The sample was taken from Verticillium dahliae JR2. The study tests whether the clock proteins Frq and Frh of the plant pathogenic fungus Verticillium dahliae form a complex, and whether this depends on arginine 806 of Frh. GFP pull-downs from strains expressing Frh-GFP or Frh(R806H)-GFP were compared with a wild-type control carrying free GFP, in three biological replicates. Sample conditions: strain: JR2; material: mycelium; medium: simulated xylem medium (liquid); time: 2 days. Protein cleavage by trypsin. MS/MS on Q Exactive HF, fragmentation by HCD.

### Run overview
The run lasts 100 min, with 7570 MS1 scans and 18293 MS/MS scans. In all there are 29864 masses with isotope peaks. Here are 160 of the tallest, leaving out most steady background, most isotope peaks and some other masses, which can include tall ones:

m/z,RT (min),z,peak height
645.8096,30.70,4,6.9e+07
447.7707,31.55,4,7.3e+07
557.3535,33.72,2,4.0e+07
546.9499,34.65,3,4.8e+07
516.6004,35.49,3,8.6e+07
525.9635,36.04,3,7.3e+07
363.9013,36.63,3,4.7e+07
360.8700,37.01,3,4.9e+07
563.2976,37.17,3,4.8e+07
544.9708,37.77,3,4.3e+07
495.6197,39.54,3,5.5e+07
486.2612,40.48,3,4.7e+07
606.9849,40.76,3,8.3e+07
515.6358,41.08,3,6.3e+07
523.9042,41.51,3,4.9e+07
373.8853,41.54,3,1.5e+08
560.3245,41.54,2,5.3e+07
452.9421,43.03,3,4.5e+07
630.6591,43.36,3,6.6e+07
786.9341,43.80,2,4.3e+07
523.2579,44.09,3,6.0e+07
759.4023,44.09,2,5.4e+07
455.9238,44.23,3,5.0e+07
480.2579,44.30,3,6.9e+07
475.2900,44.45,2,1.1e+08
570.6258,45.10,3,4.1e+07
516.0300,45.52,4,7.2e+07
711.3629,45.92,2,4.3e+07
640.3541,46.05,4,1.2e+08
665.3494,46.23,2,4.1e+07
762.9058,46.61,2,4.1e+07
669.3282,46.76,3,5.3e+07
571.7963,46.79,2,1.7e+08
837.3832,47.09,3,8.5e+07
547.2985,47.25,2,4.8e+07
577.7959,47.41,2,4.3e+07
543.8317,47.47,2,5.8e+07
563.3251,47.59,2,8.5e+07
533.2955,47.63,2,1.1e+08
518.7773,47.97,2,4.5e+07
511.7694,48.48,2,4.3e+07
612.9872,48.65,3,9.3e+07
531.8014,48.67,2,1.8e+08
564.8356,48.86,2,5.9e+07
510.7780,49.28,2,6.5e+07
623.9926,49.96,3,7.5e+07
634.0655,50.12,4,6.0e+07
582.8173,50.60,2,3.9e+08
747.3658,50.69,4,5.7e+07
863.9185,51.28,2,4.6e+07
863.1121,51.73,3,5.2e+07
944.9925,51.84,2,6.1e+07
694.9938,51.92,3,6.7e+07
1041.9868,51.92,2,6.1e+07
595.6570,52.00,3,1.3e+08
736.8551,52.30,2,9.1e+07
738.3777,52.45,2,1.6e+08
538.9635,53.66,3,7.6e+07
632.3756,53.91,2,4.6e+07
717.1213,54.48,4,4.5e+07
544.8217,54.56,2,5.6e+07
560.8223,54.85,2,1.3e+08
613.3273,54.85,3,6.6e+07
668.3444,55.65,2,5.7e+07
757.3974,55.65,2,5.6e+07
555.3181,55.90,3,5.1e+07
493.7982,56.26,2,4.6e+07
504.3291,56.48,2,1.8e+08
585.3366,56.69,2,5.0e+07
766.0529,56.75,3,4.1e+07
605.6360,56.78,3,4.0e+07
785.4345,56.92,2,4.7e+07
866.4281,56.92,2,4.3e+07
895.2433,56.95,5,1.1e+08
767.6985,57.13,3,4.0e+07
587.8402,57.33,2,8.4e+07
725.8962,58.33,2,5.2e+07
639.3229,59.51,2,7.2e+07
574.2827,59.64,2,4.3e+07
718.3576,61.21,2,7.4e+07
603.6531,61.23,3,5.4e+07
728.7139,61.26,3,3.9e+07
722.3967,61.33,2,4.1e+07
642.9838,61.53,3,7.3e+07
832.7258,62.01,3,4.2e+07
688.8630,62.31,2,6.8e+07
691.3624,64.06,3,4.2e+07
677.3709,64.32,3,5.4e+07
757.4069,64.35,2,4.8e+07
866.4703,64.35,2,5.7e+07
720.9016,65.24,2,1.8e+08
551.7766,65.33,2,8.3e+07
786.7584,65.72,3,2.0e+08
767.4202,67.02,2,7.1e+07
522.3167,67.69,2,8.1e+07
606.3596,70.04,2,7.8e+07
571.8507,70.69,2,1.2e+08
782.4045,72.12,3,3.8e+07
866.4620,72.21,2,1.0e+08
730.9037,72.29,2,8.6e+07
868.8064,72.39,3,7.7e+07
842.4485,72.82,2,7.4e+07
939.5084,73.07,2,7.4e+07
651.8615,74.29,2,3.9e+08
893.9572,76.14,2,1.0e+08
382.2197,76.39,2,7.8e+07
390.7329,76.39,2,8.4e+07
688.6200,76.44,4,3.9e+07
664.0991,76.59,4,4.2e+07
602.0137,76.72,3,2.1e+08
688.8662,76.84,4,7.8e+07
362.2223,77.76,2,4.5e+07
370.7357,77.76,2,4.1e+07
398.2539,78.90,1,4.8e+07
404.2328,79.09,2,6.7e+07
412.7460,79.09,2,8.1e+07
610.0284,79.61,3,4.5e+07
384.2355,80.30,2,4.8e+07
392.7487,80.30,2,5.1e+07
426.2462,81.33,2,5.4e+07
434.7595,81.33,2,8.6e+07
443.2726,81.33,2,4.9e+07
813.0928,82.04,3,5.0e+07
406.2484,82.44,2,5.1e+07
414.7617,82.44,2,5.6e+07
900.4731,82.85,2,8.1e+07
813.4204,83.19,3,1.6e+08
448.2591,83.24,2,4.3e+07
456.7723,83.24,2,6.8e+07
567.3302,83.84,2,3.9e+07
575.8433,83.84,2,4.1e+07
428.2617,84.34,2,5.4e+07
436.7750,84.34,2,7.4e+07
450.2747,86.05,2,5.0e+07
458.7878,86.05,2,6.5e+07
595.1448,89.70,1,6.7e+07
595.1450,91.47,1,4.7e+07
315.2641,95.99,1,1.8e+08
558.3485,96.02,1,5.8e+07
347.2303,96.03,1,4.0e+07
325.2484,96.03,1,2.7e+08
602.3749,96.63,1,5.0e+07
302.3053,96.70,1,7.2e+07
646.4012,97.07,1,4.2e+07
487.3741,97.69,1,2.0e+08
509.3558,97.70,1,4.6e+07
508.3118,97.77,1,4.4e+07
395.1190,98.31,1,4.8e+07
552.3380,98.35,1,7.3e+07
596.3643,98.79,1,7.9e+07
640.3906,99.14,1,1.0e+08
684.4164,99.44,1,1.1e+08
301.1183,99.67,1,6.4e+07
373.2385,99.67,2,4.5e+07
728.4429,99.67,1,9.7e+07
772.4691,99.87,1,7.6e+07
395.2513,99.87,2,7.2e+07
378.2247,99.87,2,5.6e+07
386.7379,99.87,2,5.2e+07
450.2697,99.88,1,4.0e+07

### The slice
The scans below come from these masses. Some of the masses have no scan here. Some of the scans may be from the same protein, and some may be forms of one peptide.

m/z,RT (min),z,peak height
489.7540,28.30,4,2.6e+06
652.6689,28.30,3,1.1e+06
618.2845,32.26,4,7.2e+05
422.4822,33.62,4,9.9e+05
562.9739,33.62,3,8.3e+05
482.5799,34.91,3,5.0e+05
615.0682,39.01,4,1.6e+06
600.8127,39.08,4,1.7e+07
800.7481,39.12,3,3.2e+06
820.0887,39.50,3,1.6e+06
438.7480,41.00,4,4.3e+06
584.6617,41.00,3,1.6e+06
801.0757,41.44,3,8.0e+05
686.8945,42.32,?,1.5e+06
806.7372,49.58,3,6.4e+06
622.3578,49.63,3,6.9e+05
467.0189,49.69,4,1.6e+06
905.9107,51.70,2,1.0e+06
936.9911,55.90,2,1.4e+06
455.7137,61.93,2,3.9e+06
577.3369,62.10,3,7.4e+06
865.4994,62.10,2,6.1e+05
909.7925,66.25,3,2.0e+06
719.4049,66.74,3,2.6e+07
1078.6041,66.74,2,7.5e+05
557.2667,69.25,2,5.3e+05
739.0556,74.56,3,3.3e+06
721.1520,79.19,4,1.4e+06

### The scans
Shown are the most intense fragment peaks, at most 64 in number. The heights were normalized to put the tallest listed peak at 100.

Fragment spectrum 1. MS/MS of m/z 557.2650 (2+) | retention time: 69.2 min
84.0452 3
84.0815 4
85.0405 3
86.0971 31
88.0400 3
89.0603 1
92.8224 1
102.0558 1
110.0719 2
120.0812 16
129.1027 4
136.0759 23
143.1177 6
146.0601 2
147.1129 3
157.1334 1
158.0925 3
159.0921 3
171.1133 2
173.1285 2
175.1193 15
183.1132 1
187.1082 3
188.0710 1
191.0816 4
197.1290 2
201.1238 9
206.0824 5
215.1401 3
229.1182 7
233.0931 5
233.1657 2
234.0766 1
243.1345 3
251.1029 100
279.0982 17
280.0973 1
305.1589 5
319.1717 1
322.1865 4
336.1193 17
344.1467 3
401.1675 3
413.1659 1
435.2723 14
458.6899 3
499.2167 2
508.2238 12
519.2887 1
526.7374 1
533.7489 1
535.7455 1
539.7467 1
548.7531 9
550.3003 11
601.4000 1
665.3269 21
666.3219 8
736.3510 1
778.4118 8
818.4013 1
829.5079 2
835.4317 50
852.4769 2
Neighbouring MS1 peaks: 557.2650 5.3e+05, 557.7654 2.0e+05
Candidate peptides:
1. DYGLDDIFR | 99%
Matched peaks: 86.0971 imm. L/I; 88.0400 a1; 120.0812 imm. F; 136.0759 imm. Y; 143.1177 internal GL-CO; 158.0925 y1-NH3; 171.1133 internal GL; 175.1193 y1; 201.1238 internal LD-CO; 229.1182 internal LD; 251.1029 a2; 279.0982 b2; 305.1589 y2-NH3; 322.1865 y2; 336.1193 b3; 344.1467 internal LDD; 401.1675 internal GLDD; 435.2723 y3; 548.7531 p-NH3++; 550.3003 y4; 665.3269 y5; 778.4118 y6; 818.4013 y7-NH3; 835.4317 y7

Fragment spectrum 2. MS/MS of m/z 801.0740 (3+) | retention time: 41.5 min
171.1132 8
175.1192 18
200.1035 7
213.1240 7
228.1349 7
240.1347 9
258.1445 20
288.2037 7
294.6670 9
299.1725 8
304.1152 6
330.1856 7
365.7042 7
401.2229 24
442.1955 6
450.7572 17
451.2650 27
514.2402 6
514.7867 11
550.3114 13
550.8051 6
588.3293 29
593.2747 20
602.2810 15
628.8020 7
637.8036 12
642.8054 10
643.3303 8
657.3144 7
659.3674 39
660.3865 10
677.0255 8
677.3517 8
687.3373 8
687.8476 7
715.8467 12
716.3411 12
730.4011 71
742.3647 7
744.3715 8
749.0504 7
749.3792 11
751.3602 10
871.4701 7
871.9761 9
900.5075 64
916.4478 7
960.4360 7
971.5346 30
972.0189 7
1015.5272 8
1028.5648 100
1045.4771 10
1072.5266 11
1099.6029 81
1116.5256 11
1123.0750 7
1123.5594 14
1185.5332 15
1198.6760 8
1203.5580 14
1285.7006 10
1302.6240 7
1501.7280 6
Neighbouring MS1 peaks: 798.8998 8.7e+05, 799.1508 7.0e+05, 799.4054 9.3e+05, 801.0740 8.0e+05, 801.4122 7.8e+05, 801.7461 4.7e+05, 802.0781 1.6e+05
Candidate peptides:
1. GVTNSAEKQ(+0.98)EASVAGAVAAAHYIR | 40%
2. GVTN(+0.98)SAEKQEASVAGAVAAAHYIR | 30%
Matched peaks (first sequence): 171.1132 internal VA; 175.1192 y1; 200.1035 internal AGA; 228.1349 internal VAG; 240.1347 b3-H2O; 258.1445 b3; 288.2037 y2; 294.6670 y4++; 299.1725 internal VAGA; 330.1856 y5++; 365.7042 y6++; 401.2229 y7++; 442.1955 b5-NH3; 450.7572 y8++; 451.2650 y3; 514.2402 b10-H2O++; 514.7867 y10++; 550.3114 y11++; 588.3293 y4; 593.2747 b12-H2O++; 602.2810 b12++; 642.8054 b13-H2O++; 659.3674 y5; 687.3373 b14++; 715.8467 b15++; 730.4011 y6; 742.3647 b16-H2O++; 749.0504 y22+++; 749.3792 y22+++ isotope; 751.3602 b16++; 871.9761 y17++; 900.5075 y8; 916.4478 b9; 971.5346 y9; 972.0189 y19++; 1015.5272 y20++; 1028.5648 y10; 1045.4771 b10; 1072.5266 y21++; 1099.6029 y11; 1116.5256 b11; 1123.0750 y22++; 1185.5332 b12-H2O; 1198.6760 y12; 1203.5580 b12; 1285.7006 y13; 1302.6240 b13; 1501.7280 b16

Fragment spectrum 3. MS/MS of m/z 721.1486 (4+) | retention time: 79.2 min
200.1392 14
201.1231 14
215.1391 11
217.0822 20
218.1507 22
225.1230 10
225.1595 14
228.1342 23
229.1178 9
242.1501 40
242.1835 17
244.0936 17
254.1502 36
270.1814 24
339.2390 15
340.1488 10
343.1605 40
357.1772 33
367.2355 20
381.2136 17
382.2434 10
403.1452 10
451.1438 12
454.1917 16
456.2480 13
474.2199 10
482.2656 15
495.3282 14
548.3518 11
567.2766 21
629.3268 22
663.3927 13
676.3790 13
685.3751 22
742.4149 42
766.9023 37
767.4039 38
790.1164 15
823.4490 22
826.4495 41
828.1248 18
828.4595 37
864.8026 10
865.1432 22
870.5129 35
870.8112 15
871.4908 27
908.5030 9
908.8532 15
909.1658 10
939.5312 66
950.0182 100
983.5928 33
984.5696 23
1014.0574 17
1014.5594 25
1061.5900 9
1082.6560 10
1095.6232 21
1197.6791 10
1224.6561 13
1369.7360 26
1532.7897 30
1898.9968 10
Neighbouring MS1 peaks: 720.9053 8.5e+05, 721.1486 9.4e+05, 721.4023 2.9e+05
Candidate peptides:
1. GVLQDLN(+0.98)LKPGVIYGDDVLKLFTYAK at M+1 | 60%
2. GVLQ(+0.98)DLNLKPGVIYGDDVLKLFTYAK at M+1 | 15%
3. GVLQDLNLKPGVIYGDDVLKLFTYAK at M+2 | 15%
Matched peaks (first sequence): 200.1392 y2-H2O; 201.1231 y2-NH3; 218.1507 y2; 229.1178 internal DL; 242.1501 internal LQ; 242.1835 a3; 244.0936 internal QD; 254.1502 internal PGV; 270.1814 b3; 339.2390 internal LKP; 357.1772 internal LQD; 367.2355 internal PGVI; 381.2136 y3; 382.2434 internal KPGV; 451.1438 internal YGDD; 456.2480 internal VLQD; 482.2656 y4; 629.3268 y5; 676.3790 y18+++; 685.3751 y12++; 742.4149 y6; 766.9023 y13++; 767.4039 y13++ isotope; 790.1164 y21+++; 823.4490 y14++; 828.4595 y22+++; 870.5129 y7; 950.0182 y17++; 983.5928 y8; 1014.0574 y18++; 1014.5594 y18++ isotope; 1061.5900 b10-H2O; 1082.6560 y9; 1197.6791 y10; 1369.7360 y12; 1532.7897 y13; 1898.9968 y17

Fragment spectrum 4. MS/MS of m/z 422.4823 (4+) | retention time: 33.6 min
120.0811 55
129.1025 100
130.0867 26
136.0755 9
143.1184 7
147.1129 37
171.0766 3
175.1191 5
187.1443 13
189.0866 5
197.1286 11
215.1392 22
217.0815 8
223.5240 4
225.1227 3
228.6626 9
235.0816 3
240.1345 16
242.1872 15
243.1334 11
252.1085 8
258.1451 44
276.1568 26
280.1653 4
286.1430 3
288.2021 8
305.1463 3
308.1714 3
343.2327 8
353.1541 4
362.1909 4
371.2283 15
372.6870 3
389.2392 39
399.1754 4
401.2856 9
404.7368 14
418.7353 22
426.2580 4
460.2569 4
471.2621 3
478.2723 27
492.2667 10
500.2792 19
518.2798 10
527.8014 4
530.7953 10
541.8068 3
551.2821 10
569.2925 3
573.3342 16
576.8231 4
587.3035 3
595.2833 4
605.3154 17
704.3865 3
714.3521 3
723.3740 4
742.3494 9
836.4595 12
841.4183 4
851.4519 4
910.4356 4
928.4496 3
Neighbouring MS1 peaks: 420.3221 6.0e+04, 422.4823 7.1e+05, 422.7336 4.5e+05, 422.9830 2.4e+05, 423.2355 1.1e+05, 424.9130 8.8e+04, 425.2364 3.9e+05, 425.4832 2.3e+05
Candidate peptides:
1. LKEITNHFVSELEK | 99%
Matched peaks: 120.0811 imm. F; 129.1025 y1-H2O; 130.0867 y1-NH3; 147.1129 y1; 187.1443 internal IT-CO; 189.0866 internal SE-CO; 197.1286 internal IT-H2O; 215.1392 internal IT; 217.0815 internal SE; 225.1227 internal EI-H2O; 242.1872 b2; 243.1334 internal EI; 252.1085 internal NH; 258.1451 y2-H2O; 276.1568 y2; 343.2327 a3; 371.2283 b3; 389.2392 y3; 399.1754 internal NHF; 418.7353 b7++; 471.2621 b12+++; 492.2667 b8++; 500.2792 y4-H2O; 518.2798 y4; 541.8068 b9++; 587.3035 y5-H2O; 605.3154 y5; 704.3865 y6; 714.3521 y12-H2O++; 723.3740 y12++; 836.4595 b7; 851.4519 y7

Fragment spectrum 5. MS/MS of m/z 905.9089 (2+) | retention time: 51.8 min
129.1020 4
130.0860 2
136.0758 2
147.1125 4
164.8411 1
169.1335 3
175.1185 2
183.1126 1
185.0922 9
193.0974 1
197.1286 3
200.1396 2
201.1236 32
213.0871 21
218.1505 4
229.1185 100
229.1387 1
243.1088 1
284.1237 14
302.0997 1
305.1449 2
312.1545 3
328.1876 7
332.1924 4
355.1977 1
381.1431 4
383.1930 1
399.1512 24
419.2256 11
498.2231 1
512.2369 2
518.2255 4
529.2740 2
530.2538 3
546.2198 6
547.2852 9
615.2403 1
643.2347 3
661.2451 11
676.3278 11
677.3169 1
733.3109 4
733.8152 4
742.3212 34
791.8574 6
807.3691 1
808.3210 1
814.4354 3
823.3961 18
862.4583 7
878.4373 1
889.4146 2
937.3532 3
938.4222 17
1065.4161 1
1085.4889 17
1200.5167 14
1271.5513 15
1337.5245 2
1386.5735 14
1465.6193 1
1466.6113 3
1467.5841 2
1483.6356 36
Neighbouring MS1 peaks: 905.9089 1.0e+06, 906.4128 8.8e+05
Candidate peptides:
1. VEVPDADFDFEQSNAK | 99%
Matched peaks: 129.1020 y1-H2O; 130.0860 y1-NH3; 147.1125 y1; 169.1335 internal VP-CO; 185.0922 internal PD-CO; 197.1286 internal VP; 200.1396 y2-H2O; 201.1236 a2; 213.0871 internal PD; 218.1505 y2; 229.1185 b2; 284.1237 internal PDA; 302.0997 internal DAD; 312.1545 internal VPD; 328.1876 b3; 332.1924 y3; 383.1930 internal VPDA; 399.1512 internal PDAD; 419.2256 y4; 529.2740 y5-H2O; 530.2538 y5-NH3; 546.2198 internal PDADF; 547.2852 y5; 661.2451 internal PDADFD; 676.3278 y6; 733.3109 y13-H2O++; 733.8152 y13-NH3++; 742.3212 y13++; 791.8574 y14++; 823.3961 y7; 938.4222 y8; 1085.4889 y9; 1200.5167 y10; 1271.5513 y11; 1386.5735 y12; 1465.6193 y13-H2O; 1466.6113 y13-NH3; 1483.6356 y13

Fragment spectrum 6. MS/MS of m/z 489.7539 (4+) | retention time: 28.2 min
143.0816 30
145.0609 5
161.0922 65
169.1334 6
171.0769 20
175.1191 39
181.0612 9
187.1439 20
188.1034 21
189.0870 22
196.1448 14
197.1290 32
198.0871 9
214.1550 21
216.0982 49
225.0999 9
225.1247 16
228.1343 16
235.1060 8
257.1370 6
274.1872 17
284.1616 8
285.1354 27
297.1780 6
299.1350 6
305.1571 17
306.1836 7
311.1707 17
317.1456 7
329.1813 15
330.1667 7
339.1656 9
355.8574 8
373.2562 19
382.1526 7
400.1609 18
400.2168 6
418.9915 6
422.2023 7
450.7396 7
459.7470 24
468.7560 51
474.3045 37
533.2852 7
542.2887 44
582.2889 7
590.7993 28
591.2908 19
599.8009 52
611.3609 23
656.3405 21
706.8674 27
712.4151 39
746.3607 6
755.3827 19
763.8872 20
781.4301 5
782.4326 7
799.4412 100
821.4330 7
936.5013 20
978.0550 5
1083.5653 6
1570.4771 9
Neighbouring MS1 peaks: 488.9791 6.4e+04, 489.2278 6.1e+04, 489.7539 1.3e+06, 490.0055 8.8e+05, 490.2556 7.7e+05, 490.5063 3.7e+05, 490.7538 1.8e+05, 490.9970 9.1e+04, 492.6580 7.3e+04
Candidate peptides:
1. TSQLNTIDFHSTHTVVR | 99%
Matched peaks: 161.0922 a2; 171.0769 b2-H2O; 175.1191 y1; 188.1034 internal SQ-CO; 189.0870 b2; 198.0871 internal SQ-H2O; 216.0982 internal SQ; 225.0999 internal HS; 228.1343 internal LN; 274.1872 y2; 285.1354 internal FH; 297.1780 y5-H2O++; 299.1350 b3-H2O; 306.1836 y5++; 311.1707 internal SQL-H2O; 317.1456 b3; 329.1813 internal SQL; 330.1667 internal TID; 373.2562 y3; 400.1609 internal DFH; 459.7470 y8-H2O++; 468.7560 y8++; 474.3045 y4; 533.2852 y9-H2O++; 542.2887 y9++; 590.7993 y10-H2O++; 591.2908 y10-NH3++; 599.8009 y10++; 611.3609 y5; 656.3405 y11++; 706.8674 y12++; 712.4151 y6; 755.3827 y13-NH3++; 763.8872 y13++; 781.4301 y7-H2O; 799.4412 y7; 936.5013 y8; 1083.5653 y9

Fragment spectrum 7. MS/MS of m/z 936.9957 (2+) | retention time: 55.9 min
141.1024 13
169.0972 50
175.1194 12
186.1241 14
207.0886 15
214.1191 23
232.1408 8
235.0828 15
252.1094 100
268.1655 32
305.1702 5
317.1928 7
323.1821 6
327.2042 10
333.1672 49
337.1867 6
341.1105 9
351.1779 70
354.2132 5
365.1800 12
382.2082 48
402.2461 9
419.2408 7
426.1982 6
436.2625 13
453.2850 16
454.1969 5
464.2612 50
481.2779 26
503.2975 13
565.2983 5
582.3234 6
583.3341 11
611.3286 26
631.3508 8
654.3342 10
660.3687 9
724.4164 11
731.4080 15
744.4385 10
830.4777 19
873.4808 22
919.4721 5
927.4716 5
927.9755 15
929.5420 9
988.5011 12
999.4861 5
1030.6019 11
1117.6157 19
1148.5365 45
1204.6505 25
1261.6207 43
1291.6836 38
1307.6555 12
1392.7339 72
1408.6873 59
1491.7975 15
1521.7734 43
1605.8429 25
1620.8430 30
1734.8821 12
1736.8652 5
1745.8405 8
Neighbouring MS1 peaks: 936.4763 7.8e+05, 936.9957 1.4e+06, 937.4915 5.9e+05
Candidate peptides:
1. PAVNVTSSSTVVATLEAAR | 90%
Matched peaks: 141.1024 a2; 169.0972 b2; 175.1194 y1; 268.1655 b3; 317.1928 y3; 354.2132 a4; 365.1800 b4-NH3; 382.2082 b4; 453.2850 a5; 481.2779 b5; 565.2983 b6-NH3; 582.3234 b6; 660.3687 y6; 731.4080 y7; 830.4777 y8; 929.5420 y9; 1030.6019 y10; 1117.6157 y11; 1204.6505 y12; 1291.6836 y13; 1392.7339 y14; 1491.7975 y15; 1605.8429 y16

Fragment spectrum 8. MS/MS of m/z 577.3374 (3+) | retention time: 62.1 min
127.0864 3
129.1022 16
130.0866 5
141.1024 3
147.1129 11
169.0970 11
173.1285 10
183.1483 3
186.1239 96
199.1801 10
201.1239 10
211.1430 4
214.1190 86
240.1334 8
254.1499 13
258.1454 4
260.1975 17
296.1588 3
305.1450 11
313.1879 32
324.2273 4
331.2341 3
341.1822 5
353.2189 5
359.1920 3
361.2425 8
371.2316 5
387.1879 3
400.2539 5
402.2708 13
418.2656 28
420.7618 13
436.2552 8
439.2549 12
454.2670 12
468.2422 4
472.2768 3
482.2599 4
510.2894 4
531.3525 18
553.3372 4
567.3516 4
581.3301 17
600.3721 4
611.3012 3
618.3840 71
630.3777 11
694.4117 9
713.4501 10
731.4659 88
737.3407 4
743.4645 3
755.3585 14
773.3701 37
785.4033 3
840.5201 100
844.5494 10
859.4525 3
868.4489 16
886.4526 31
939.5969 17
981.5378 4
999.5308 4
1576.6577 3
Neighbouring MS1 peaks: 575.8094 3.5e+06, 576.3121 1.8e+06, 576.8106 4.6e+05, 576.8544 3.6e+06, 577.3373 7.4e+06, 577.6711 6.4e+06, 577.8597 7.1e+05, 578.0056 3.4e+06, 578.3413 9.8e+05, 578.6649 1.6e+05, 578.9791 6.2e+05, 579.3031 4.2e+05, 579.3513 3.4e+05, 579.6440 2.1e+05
Candidate peptides:
1. EKIESADLILSIGTLK | 99%
Matched peaks: 129.1022 y1-H2O; 130.0866 y1-NH3; 147.1129 y1; 201.1239 y4-NH3++; 240.1334 b2-H2O; 258.1454 b2; 260.1975 y2; 353.2189 b3-H2O; 359.1920 internal SIGT; 361.2425 y3; 371.2316 b3; 387.1879 b7++; 400.2539 y4-H2O; 418.2656 y4; 482.2599 b4-H2O; 531.3525 y5; 600.3721 y6-H2O; 618.3840 y6; 713.4501 y7-H2O; 731.4659 y7; 755.3585 b7-H2O; 773.3701 b7; 844.5494 y8; 868.4489 b8-H2O; 886.4526 b8; 981.5378 b9-H2O; 999.5308 b9

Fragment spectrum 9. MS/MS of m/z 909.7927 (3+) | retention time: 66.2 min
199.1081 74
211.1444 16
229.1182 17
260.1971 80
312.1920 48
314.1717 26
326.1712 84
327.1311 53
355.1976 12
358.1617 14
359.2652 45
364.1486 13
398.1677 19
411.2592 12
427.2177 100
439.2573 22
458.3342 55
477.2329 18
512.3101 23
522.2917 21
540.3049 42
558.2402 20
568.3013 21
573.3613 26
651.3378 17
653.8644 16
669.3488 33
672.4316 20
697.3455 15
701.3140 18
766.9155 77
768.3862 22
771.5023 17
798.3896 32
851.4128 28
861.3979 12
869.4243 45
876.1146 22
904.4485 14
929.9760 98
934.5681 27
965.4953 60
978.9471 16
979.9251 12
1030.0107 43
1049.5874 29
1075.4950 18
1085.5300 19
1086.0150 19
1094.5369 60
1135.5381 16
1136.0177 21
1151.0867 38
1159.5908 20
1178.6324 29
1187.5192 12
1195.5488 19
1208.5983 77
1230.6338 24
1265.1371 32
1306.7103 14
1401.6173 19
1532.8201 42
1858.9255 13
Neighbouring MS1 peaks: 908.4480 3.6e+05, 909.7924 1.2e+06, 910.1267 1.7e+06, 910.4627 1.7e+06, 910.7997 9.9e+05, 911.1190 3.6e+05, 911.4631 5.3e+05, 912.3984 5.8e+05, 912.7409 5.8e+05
Candidate peptides:
1. TPIDLEEAPNDPEKEDYVVDVVLK | 98%
Matched peaks: 199.1081 b2; 211.1444 internal PI; 229.1182 internal ID; 260.1971 y2; 312.1920 b3; 314.1717 internal VVD; 326.1712 internal PID; 327.1311 internal PND; 355.1976 internal PEK; 358.1617 internal DLE; 359.2652 y3; 398.1677 internal APND; 427.2177 b4; 439.2573 internal PIDL; 458.3342 y4; 477.2329 internal DYVV; 512.3101 a5; 522.2917 b5-H2O; 540.3049 b5; 568.3013 internal PIDLE; 573.3613 y5; 651.3378 b6-H2O; 653.8644 y11++; 669.3488 b6; 672.4316 y6; 697.3455 internal PIDLEE; 766.9155 y13++; 771.5023 y7; 798.3896 b7; 851.4128 b8-H2O; 869.4243 b8; 876.1146 y23+++; 929.9760 y16++; 934.5681 y8; 965.4953 y17++; 978.9471 b17++; 1030.0107 y18++; 1049.5874 y9; 1085.5300 y19-H2O++; 1086.0150 y19-NH3++; 1094.5369 y19++; 1151.0867 y20++; 1178.6324 y10; 1195.5488 b11; 1208.5983 y21++; 1265.1371 y22++; 1532.8201 y13

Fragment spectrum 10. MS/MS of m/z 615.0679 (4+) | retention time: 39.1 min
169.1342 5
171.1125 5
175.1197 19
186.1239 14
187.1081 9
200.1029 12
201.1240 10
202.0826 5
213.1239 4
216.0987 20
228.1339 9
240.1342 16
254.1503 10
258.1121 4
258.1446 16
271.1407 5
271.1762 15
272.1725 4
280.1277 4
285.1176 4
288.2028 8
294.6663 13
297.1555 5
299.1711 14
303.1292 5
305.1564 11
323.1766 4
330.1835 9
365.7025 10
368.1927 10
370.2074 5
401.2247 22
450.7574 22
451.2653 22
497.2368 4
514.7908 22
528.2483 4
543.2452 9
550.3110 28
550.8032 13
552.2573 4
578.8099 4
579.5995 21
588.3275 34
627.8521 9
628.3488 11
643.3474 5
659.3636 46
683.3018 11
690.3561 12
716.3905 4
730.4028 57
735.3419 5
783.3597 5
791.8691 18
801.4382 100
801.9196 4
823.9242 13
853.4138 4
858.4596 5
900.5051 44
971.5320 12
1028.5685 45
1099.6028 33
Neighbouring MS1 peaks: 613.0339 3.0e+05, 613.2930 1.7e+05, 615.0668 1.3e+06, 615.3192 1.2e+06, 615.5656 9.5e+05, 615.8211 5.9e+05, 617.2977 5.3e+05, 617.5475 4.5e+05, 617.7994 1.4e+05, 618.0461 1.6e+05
Candidate peptides:
1. (+57.02)-GVTNSAEKQEASVAGAVAAAHYIR | 40%
2. GVTNSAEK(+57.02)QEASVAGAVAAAHYIR | 20%
3. GVTNSAE(+57.02)KQEASVAGAVAAAHYIR | 5%
4. GVTNSAEKQE(+57.02)ASVAGAVAAAHYIR | 5%
Matched peaks (first sequence): 171.1125 internal VA; 175.1197 y1; 186.1239 a2; 187.1081 internal SV; 200.1029 internal AGA; 201.1240 internal VT; 202.0826 internal NS; 216.0987 internal TN; 228.1339 internal VAG; 240.1342 internal EK-H2O; 258.1446 internal EK; 271.1762 y2-NH3; 285.1176 internal TNS-H2O; 288.2028 y2; 294.6663 y4++; 297.1555 b3-H2O; 299.1711 internal VAGA; 303.1292 internal TNS; 330.1835 y5++; 365.7025 y6++; 401.2247 y7++; 450.7574 y8++; 451.2653 y3; 514.7908 y10++; 550.3110 y11++; 588.3275 y4; 643.3474 y13++; 659.3636 y5; 730.4028 y6; 735.3419 b15-NH3++; 801.4382 y7; 900.5051 y8; 971.5320 y9; 1028.5685 y10; 1099.6028 y11

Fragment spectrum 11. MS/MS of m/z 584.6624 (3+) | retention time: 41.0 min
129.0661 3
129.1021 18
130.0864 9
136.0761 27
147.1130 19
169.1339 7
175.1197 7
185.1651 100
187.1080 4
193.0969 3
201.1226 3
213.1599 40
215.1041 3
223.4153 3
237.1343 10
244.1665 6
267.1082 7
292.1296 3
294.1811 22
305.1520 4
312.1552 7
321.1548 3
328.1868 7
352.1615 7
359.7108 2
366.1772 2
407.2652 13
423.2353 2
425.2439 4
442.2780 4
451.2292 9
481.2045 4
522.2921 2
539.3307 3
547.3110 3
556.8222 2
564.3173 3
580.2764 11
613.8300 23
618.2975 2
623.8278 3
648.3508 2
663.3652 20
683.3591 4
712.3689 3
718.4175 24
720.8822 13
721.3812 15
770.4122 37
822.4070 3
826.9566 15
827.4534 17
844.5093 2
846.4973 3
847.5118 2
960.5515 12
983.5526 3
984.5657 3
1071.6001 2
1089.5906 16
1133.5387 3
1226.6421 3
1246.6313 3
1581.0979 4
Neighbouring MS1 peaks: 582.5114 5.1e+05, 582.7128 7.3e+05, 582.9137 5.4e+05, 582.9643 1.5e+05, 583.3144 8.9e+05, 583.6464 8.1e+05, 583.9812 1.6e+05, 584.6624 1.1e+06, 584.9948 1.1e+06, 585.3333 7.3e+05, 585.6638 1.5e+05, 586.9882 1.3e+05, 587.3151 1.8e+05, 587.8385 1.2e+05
Candidate peptides:
1. VLVDVHENKPVDLFK | 99%
Matched peaks: 129.1021 y1-H2O; 130.0864 y1-NH3; 147.1130 y1; 185.1651 a2; 187.1080 internal VD-CO; 213.1599 b2; 215.1041 internal VD; 237.1343 internal VH; 267.1082 internal HE; 294.1811 y2; 312.1552 internal PVD; 328.1868 internal LVD; 352.1615 internal DVH; 359.7108 y6++; 366.1772 internal VHE; 407.2652 y3; 451.2292 internal VDVH; 481.2045 internal DVHE; 522.2921 y4; 613.8300 y10++; 663.3652 y11++; 712.3689 y12-NH3++; 718.4175 y6; 720.8822 y12++; 721.3812 b13-NH3++; 770.4122 y13++; 826.9566 y14++; 827.4534 y14++ isotope; 960.5515 y8; 1089.5906 y9; 1226.6421 y10

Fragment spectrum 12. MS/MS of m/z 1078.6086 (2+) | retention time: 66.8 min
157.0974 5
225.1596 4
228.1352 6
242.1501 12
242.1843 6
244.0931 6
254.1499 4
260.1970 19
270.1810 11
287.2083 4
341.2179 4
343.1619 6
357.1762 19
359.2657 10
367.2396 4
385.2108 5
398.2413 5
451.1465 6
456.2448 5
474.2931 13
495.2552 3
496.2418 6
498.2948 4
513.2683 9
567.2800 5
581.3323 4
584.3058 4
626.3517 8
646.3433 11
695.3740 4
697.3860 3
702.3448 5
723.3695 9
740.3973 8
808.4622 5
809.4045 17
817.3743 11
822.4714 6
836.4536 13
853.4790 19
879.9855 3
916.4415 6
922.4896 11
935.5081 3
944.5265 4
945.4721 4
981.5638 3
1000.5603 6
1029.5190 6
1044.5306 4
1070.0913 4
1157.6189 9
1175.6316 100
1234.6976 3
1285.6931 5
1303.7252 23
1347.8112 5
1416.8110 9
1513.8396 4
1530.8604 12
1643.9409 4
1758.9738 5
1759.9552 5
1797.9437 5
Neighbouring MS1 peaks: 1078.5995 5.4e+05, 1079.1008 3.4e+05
Candidate peptides:
1. GVLQDLNLKPGVIYGDDVLK | 99%
Matched peaks: 157.0974 b2; 228.1352 internal LN; 242.1501 internal LQ; 242.1843 a3; 244.0931 internal QD; 254.1499 internal PGV; 260.1970 y2; 270.1810 b3; 341.2179 internal VLQ; 343.1619 internal DLN; 357.1762 internal LQD; 359.2657 y3; 398.2413 b4; 451.1465 internal YGDD; 456.2448 internal VLQD; 474.2931 y4; 495.2552 b5-H2O; 496.2418 b5-NH3; 513.2683 b5; 626.3517 b6; 646.3433 y6; 723.3695 b7-NH3; 740.3973 b7; 809.4045 y7; 822.4714 y15++; 836.4536 b8-NH3; 853.4790 b8; 879.9855 y16++; 922.4896 y8; 935.5081 y17-NH3++; 981.5638 b9; 1000.5603 y18++; 1070.0913 p-NH3++; 1157.6189 y11-H2O; 1175.6316 y11; 1303.7252 y12; 1347.8112 b13; 1416.8110 y13; 1513.8396 y14-NH3; 1530.8604 y14; 1643.9409 y15; 1758.9738 y16; 1797.9437 b17

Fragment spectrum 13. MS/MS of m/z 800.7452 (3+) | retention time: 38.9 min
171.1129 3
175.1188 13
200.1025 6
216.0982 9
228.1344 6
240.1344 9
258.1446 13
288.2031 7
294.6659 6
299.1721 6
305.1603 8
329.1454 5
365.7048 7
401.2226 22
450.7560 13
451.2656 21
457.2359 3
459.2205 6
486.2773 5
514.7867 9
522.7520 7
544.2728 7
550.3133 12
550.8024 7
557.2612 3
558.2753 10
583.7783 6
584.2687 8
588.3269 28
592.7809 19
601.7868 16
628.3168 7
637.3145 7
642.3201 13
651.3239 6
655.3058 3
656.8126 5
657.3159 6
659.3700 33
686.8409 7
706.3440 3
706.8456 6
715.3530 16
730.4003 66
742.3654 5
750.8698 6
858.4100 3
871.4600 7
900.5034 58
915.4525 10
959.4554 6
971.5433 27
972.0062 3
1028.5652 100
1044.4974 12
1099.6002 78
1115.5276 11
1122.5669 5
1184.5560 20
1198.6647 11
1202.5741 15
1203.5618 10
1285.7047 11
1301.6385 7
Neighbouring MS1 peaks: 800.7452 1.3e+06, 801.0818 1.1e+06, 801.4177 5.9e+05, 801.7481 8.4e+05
Candidate peptides:
1. GVTNSAEKQEASVAGAVAAAHYIR | 99%
Matched peaks: 171.1129 internal VA; 175.1188 y1; 200.1025 internal AGA; 216.0982 internal TN; 228.1344 internal VAG; 240.1344 b3-H2O; 258.1446 b3; 288.2031 y2; 294.6659 y4++; 299.1721 internal VAGA; 329.1454 internal QEA; 365.7048 y6++; 401.2226 y7++; 450.7560 y8++; 451.2656 y3; 459.2205 b5; 486.2773 y9++; 514.7867 y10++; 522.7520 b10++; 550.3133 y11++; 558.2753 b11++; 588.3269 y4; 592.7809 b12-H2O++; 601.7868 b12++; 642.3201 b13-H2O++; 651.3239 b13++; 659.3700 y5; 686.8409 b14++; 706.3440 b15-H2O++; 706.8456 b15-NH3++; 715.3530 b15++; 730.4003 y6; 742.3654 b16-NH3++; 750.8698 b16++; 871.4600 y17++; 900.5034 y8; 915.4525 b9; 971.5433 y9; 1028.5652 y10; 1044.4974 b10; 1099.6002 y11; 1115.5276 b11; 1122.5669 y22++; 1184.5560 b12-H2O; 1198.6647 y12; 1202.5741 b12; 1285.7047 y13; 1301.6385 b13

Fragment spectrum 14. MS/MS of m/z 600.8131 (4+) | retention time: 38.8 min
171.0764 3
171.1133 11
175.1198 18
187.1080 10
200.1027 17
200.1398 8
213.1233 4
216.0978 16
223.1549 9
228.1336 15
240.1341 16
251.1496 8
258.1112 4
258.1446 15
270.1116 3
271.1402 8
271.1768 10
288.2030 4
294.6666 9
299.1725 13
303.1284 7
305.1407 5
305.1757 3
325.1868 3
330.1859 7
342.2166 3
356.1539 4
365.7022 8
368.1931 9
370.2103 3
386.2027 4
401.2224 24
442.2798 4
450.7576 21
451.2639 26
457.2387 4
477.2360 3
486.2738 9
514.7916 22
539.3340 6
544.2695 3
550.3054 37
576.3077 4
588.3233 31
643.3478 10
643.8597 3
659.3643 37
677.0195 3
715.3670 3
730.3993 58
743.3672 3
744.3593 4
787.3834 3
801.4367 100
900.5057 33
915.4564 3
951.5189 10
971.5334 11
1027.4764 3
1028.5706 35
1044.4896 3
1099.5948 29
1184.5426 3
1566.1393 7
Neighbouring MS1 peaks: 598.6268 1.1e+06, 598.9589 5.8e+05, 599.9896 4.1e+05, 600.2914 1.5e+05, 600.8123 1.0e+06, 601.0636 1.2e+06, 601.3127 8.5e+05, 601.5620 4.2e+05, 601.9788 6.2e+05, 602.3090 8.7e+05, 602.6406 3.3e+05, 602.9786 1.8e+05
Same neutral mass as scan 13, in a different charge state and at about the same time. The peaks in common include that scan's y8, y8++, y9, y9++, y10, y10++, y11 and y11++.
Candidate peptides:
1. GVTNSAEKQEASVAGAVAAAHYIR | 99%
Matched peaks: 171.1133 internal VA; 175.1198 y1; 187.1080 internal SV; 200.1027 internal AGA; 216.0978 internal TN; 228.1336 internal VAG; 240.1341 b3-H2O; 258.1446 b3; 271.1768 y2-NH3; 288.2030 y2; 294.6666 y4++; 299.1725 internal VAGA; 303.1284 internal TNS; 330.1859 y5++; 365.7022 y6++; 368.1931 internal EKQ-H2O; 386.2027 internal EKQ; 401.2224 y7++; 450.7576 y8++; 451.2639 y3; 457.2387 internal AEKQ; 486.2738 y9++; 514.7916 y10++; 550.3054 y11++; 588.3233 y4; 643.3478 y13++; 659.3643 y5; 677.0195 y20+++; 730.3993 y6; 787.3834 b8; 801.4367 y7; 900.5057 y8; 915.4564 b9; 971.5334 y9; 1027.4764 b10-NH3; 1028.5706 y10; 1044.4896 b10; 1099.5948 y11; 1184.5426 b12-H2O

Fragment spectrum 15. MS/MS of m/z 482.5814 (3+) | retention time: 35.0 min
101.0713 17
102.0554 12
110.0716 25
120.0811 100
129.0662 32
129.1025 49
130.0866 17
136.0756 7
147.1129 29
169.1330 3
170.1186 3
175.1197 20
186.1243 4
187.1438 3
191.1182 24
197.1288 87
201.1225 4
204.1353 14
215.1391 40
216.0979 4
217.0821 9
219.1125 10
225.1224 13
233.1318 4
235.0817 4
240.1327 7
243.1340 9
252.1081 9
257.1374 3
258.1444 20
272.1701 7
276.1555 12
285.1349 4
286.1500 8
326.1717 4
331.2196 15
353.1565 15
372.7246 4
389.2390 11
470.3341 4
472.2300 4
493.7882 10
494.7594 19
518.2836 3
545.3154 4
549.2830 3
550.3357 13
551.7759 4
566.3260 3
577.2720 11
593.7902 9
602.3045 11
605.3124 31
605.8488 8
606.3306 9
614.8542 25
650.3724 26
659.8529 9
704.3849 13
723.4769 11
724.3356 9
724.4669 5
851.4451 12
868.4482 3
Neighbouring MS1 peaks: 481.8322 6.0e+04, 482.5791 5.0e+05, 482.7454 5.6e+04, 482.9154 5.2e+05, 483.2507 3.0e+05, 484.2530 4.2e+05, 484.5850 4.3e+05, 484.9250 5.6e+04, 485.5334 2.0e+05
Against scan 4, this peptide measures about 241.18 Da lighter. The peaks in common include that scan's y1, y2, y3, y4, y5, y6 and y7.
Candidate peptides:
1. EITNHFVSELEK | 99%
Matched peaks: 102.0554 a1; 110.0716 imm. H; 120.0811 imm. F; 129.1025 y1-H2O; 130.0866 y1-NH3; 147.1129 y1; 215.1391 a2; 216.0979 internal TN; 217.0821 internal SE; 225.1224 b2-H2O; 243.1340 b2; 252.1081 internal NH; 257.1374 internal HF-CO; 258.1444 y2-H2O; 276.1555 y2; 285.1349 internal HF; 326.1717 b3-H2O; 353.1565 internal TNH; 389.2390 y3; 494.7594 y8++; 518.2836 y4; 551.7759 y9++; 577.2720 b5-H2O; 593.7902 y10-NH3++; 602.3045 y10++; 605.3124 y5; 704.3849 y6; 724.3356 b6-H2O; 851.4451 y7

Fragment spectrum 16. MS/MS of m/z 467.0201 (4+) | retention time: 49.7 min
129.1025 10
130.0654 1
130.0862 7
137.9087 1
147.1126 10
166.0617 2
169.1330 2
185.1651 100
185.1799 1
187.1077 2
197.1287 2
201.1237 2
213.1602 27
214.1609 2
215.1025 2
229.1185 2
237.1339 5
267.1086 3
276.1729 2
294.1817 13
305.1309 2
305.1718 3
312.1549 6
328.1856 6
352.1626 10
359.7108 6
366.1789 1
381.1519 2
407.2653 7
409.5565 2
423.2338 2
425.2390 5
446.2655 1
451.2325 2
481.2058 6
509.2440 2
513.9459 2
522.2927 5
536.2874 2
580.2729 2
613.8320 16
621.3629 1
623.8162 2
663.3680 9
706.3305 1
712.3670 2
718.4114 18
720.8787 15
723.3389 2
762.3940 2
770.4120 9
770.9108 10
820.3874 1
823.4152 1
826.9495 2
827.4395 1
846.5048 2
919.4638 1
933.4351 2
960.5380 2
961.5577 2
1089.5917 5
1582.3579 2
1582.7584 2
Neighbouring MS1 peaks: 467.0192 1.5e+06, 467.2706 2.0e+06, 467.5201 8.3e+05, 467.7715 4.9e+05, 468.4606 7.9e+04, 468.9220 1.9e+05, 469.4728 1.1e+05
Relative to scan 11, the neutral mass is about 113.09 Da heavier. Recurring here: scan 11's y6++, y8, y9, y10++, y11++, y12++, y13++ and y14++.
Candidate peptides:
1. LVLVDVHENKPVDLFK | 99%
Matched peaks: 129.1025 y1-H2O; 130.0862 y1-NH3; 147.1126 y1; 169.1330 internal PV-CO; 185.1651 a2; 187.1077 internal VD-CO; 197.1287 internal PV; 201.1237 internal DL-CO; 213.1602 b2; 214.1609 b2 isotope; 215.1025 internal VD; 229.1185 internal DL; 237.1339 internal VH; 267.1086 internal HE; 276.1729 y2-H2O; 294.1817 y2; 312.1549 internal PVD; 328.1856 internal LVD; 352.1626 internal DVH; 359.7108 y6++; 366.1789 internal VHE; 381.1519 internal HEN; 407.2653 y3; 409.5565 y10+++; 425.2390 internal PVDL; 451.2325 internal VDVH; 481.2058 internal DVHE; 509.2440 internal HENK; 513.9459 y13+++; 522.2927 y4; 536.2874 y9-H2O++; 613.8320 y10++; 621.3629 y5; 663.3680 y11++; 712.3670 y12-NH3++; 718.4114 y6; 720.8787 y12++; 770.4120 y13++; 770.9108 y13++ isotope; 826.9495 y14++; 846.5048 y7; 960.5380 y8; 1089.5917 y9

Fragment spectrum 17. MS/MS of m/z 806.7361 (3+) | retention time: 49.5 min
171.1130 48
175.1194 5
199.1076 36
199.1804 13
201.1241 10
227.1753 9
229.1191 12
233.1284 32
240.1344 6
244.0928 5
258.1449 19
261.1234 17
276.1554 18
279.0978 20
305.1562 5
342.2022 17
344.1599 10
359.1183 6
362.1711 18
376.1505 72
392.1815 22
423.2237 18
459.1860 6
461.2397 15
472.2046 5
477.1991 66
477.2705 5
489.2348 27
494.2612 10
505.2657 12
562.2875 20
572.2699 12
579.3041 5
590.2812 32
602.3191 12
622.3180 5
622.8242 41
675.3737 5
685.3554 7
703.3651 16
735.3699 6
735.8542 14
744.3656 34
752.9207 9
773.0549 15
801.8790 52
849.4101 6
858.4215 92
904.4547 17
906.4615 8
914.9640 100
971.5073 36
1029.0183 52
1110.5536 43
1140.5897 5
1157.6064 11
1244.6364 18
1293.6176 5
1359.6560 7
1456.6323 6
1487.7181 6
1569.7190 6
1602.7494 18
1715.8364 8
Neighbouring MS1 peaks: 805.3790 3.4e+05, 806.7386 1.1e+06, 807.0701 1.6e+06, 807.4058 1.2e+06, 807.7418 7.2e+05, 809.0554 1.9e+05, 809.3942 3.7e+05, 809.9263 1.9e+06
Candidate peptides:
1. TPYDIIIDQDSPRPGQQAFEK | 99%
Matched peaks: 171.1130 a2; 199.1076 b2; 199.1804 internal II-CO; 201.1241 internal DI-CO; 227.1753 internal II; 229.1191 internal DI; 233.1284 internal PY-CO; 244.0928 internal DQ; 258.1449 y2-H2O; 261.1234 internal PY; 276.1554 y2; 279.0978 internal YD; 342.2022 internal DII; 344.1599 b3-H2O; 359.1183 internal DQD; 362.1711 b3; 376.1505 internal PYD; 392.1815 internal YDI; 423.2237 y3; 459.1860 b4-H2O; 472.2046 internal IDQD; 477.1991 b4; 489.2348 internal PYDI; 494.2612 y4; 505.2657 internal YDII; 562.2875 a5; 572.2699 b5-H2O; 579.3041 y10++; 590.2812 b5; 602.3191 internal PYDII; 622.3180 y5; 622.8242 y11++; 675.3737 a6; 685.3554 b6-H2O; 703.3651 b6; 735.8542 y13-NH3++; 744.3656 y13++; 773.0549 y20+++; 801.8790 y14++; 849.4101 y15-H2O++; 858.4215 y15++; 904.4547 y8; 914.9640 y16++; 971.5073 y17++; 1029.0183 y18++; 1110.5536 y19++; 1140.5897 y10-NH3; 1157.6064 y10; 1244.6364 y11; 1359.6560 y12; 1487.7181 y13; 1602.7494 y14; 1715.8364 y15

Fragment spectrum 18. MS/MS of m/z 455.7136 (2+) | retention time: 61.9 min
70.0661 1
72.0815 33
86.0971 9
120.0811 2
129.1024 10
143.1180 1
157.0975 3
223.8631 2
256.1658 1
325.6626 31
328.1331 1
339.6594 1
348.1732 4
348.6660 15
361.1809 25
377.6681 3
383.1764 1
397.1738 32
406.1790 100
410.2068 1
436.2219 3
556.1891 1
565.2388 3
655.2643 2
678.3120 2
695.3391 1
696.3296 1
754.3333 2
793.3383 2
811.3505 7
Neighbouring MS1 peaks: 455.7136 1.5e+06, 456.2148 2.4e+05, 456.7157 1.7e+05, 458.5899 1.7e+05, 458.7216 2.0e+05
Candidate peptides: not identified

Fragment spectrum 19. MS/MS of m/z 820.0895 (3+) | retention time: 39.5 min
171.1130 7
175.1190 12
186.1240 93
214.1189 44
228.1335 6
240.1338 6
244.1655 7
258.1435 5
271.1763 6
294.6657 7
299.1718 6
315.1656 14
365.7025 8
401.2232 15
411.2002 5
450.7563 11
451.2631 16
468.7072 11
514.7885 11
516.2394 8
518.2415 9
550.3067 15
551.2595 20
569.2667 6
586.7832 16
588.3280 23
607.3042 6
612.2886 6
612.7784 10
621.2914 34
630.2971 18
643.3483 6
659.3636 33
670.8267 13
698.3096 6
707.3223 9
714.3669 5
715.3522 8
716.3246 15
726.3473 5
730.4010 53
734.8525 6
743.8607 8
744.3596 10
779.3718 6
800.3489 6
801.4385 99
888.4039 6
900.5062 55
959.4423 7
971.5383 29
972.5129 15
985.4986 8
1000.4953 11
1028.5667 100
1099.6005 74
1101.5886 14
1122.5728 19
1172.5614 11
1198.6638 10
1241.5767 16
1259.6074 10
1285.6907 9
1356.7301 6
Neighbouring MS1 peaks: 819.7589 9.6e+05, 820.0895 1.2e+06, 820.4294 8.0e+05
Against scan 14, this peptide measures about 58.02 Da heavier. Shared peaks include scan 14's y8, y8++, y9, y10, y10++, y11, y11++ and y13++.
Candidate peptides:
1. GVTNSAEK(+58.01)QEASVAGAVAAAHYIR | 65%
Matched peaks: 171.1130 internal VA; 175.1190 y1; 214.1189 internal AAA; 228.1335 internal VAG; 240.1338 b3-H2O; 258.1435 b3; 271.1763 y2-NH3; 294.6657 y4++; 299.1718 internal VAGA; 315.1656 internal K(+58.01)Q; 365.7025 y6++; 401.2232 y7++; 450.7563 y8++; 451.2631 y3; 514.7885 y10++; 550.3067 y11++; 588.3280 y4; 643.3483 y13++; 659.3636 y5; 707.3223 b14-NH3++; 730.4010 y6; 744.3596 b15++; 801.4385 y7; 900.5062 y8; 971.5383 y9; 1000.4953 y19++; 1028.5667 y10; 1099.6005 y11; 1198.6638 y12; 1285.6907 y13; 1356.7301 y14

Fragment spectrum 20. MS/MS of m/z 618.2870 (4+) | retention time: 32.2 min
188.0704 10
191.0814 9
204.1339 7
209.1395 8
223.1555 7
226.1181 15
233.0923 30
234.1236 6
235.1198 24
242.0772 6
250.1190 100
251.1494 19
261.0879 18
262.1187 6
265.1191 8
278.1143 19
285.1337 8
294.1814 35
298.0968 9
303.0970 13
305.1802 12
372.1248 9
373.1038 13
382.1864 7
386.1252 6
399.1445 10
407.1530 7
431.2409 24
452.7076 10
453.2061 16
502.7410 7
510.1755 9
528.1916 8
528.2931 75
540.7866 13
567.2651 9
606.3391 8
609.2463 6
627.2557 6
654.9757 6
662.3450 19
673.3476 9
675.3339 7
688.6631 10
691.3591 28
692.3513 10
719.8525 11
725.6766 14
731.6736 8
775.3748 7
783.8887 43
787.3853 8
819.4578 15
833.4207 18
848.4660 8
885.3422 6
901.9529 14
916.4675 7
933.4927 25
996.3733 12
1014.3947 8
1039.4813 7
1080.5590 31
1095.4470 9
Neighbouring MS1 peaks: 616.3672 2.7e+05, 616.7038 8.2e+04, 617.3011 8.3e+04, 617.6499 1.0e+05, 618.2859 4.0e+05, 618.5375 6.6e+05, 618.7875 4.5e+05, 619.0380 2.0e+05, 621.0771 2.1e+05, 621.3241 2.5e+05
Candidate peptides:
1. NYETC(+57.02)HVGADGSVFNKYPHFK | 99%
Matched peaks: 234.1236 internal FN-CO; 235.1198 internal PH; 250.1190 a2; 261.0879 b2-NH3; 262.1187 internal FN; 278.1143 b2; 285.1337 internal HF; 294.1814 y2; 298.0968 internal C(+57.02)H; 382.1864 internal PHF; 399.1445 internal TC(+57.02)H; 407.1530 b3; 431.2409 y3; 528.2931 y4; 540.7866 y8++; 654.9757 y17+++; 662.3450 y11++; 688.6631 y18+++; 691.3591 y5; 719.8525 y12++; 731.6736 y19+++; 775.3748 y14-NH3++; 783.8887 y14++; 819.4578 y6; 833.4207 y15++; 901.9529 y16++; 916.4675 y7-NH3; 933.4927 y7; 1014.3947 b9-H2O; 1080.5590 y8

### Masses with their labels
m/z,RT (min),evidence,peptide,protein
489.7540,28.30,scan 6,TSQLNTIDFHSTHTVVR,Pyruvate decarboxylase (A0A2J8D0J1)
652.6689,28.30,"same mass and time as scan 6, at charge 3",TSQLNTIDFHSTHTVVR,Pyruvate decarboxylase (A0A2J8D0J1)
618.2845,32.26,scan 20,NYETC(+57.02)HVGADGSVFNKYPHFK,Phosphotransferase (A0AA44WN95)
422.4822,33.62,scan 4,LKEITNHFVSELEK,Phosphotransferase (A0AA44WN95)
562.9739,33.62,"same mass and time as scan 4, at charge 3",LKEITNHFVSELEK,Phosphotransferase (A0AA44WN95)
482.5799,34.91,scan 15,EITNHFVSELEK,Phosphotransferase (A0AA44WN95)
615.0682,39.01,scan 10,(+57.02)-GVTNSAEKQEASVAGAVAAAHYIR (only a guess),"Fructose-bisphosphate aldolase (A0A2J8D910), if the peptide is right"
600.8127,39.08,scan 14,GVTNSAEKQEASVAGAVAAAHYIR,Fructose-bisphosphate aldolase (A0A2J8D910)
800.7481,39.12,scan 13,GVTNSAEKQEASVAGAVAAAHYIR,Fructose-bisphosphate aldolase (A0A2J8D910)
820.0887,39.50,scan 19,GVTNSAEK(+58.01)QEASVAGAVAAAHYIR (uncertain),"Fructose-bisphosphate aldolase (A0A2J8D910), if the peptide is right"
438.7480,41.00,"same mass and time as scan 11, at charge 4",VLVDVHENKPVDLFK,Phosphotransferase (A0AA44WN95)
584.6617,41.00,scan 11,VLVDVHENKPVDLFK,Phosphotransferase (A0AA44WN95)
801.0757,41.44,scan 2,GVTNSAEKQ(+0.98)EASVAGAVAAAHYIR (only a guess),"Fructose-bisphosphate aldolase (A0A2J8D910), if the peptide is right"
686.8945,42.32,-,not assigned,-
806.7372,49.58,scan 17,TPYDIIIDQDSPRPGQQAFEK,Phosphotransferase (A0AA44WN95)
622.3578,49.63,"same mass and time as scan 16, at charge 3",LVLVDVHENKPVDLFK,Phosphotransferase (A0AA44WN95)
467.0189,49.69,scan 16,LVLVDVHENKPVDLFK,Phosphotransferase (A0AA44WN95)
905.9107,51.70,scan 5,VEVPDADFDFEQSNAK,Uncharacterized protein (A0AA45AN31)
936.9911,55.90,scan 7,PAVNVTSSSTVVATLEAAR,Fructose-bisphosphate aldolase (A0A2J8D910)
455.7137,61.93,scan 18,not assigned,-
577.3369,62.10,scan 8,EKIESADLILSIGTLK,Pyruvate decarboxylase (A0A2J8D0J1)
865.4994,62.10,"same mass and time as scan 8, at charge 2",EKIESADLILSIGTLK,Pyruvate decarboxylase (A0A2J8D0J1)
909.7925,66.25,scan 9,TPIDLEEAPNDPEKEDYVVDVVLK,Pyruvate decarboxylase (A0A2J8D0J1)
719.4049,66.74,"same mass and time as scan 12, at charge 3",GVLQDLNLKPGVIYGDDVLK,Fructose-bisphosphate aldolase (A0A2J8D910)
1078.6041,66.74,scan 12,GVLQDLNLKPGVIYGDDVLK,Fructose-bisphosphate aldolase (A0A2J8D910)
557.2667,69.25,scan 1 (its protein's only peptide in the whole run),DYGLDDIFR,Glucosidase 2 subunit beta (A0A2J8BUU6) (rests on one peptide)
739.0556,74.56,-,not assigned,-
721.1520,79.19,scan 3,GVLQDLN(+0.98)LKPGVIYGDDVLKLFTYAK at M+1 (uncertain),Fructose-bisphosphate aldolase (A0A2J8D910)

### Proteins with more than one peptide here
- Scans 3, 7, 12, 13 and 14: 4 peptides of Fructose-bisphosphate aldolase (BJF96_g46, A0A2J8D910). These scans cover residues 2-27, 34-52 and 74-97 of its 362 residues. Scans 2, 10 and 19 may belong here too.
- Scans 4, 11, 15, 16, 17 and 20: 6 peptides of Phosphotransferase (BJF96_g1963, A0AA44WN95). These scans cover residues 41-54, 281-301, 314-329 and 408-428 of its 492 residues.
- Scans 6, 8 and 9: 3 peptides of Pyruvate decarboxylase (BJF96_g10023, A0A2J8D0J1). These scans cover residues 191-214, 282-297 and 309-325 of its 574 residues.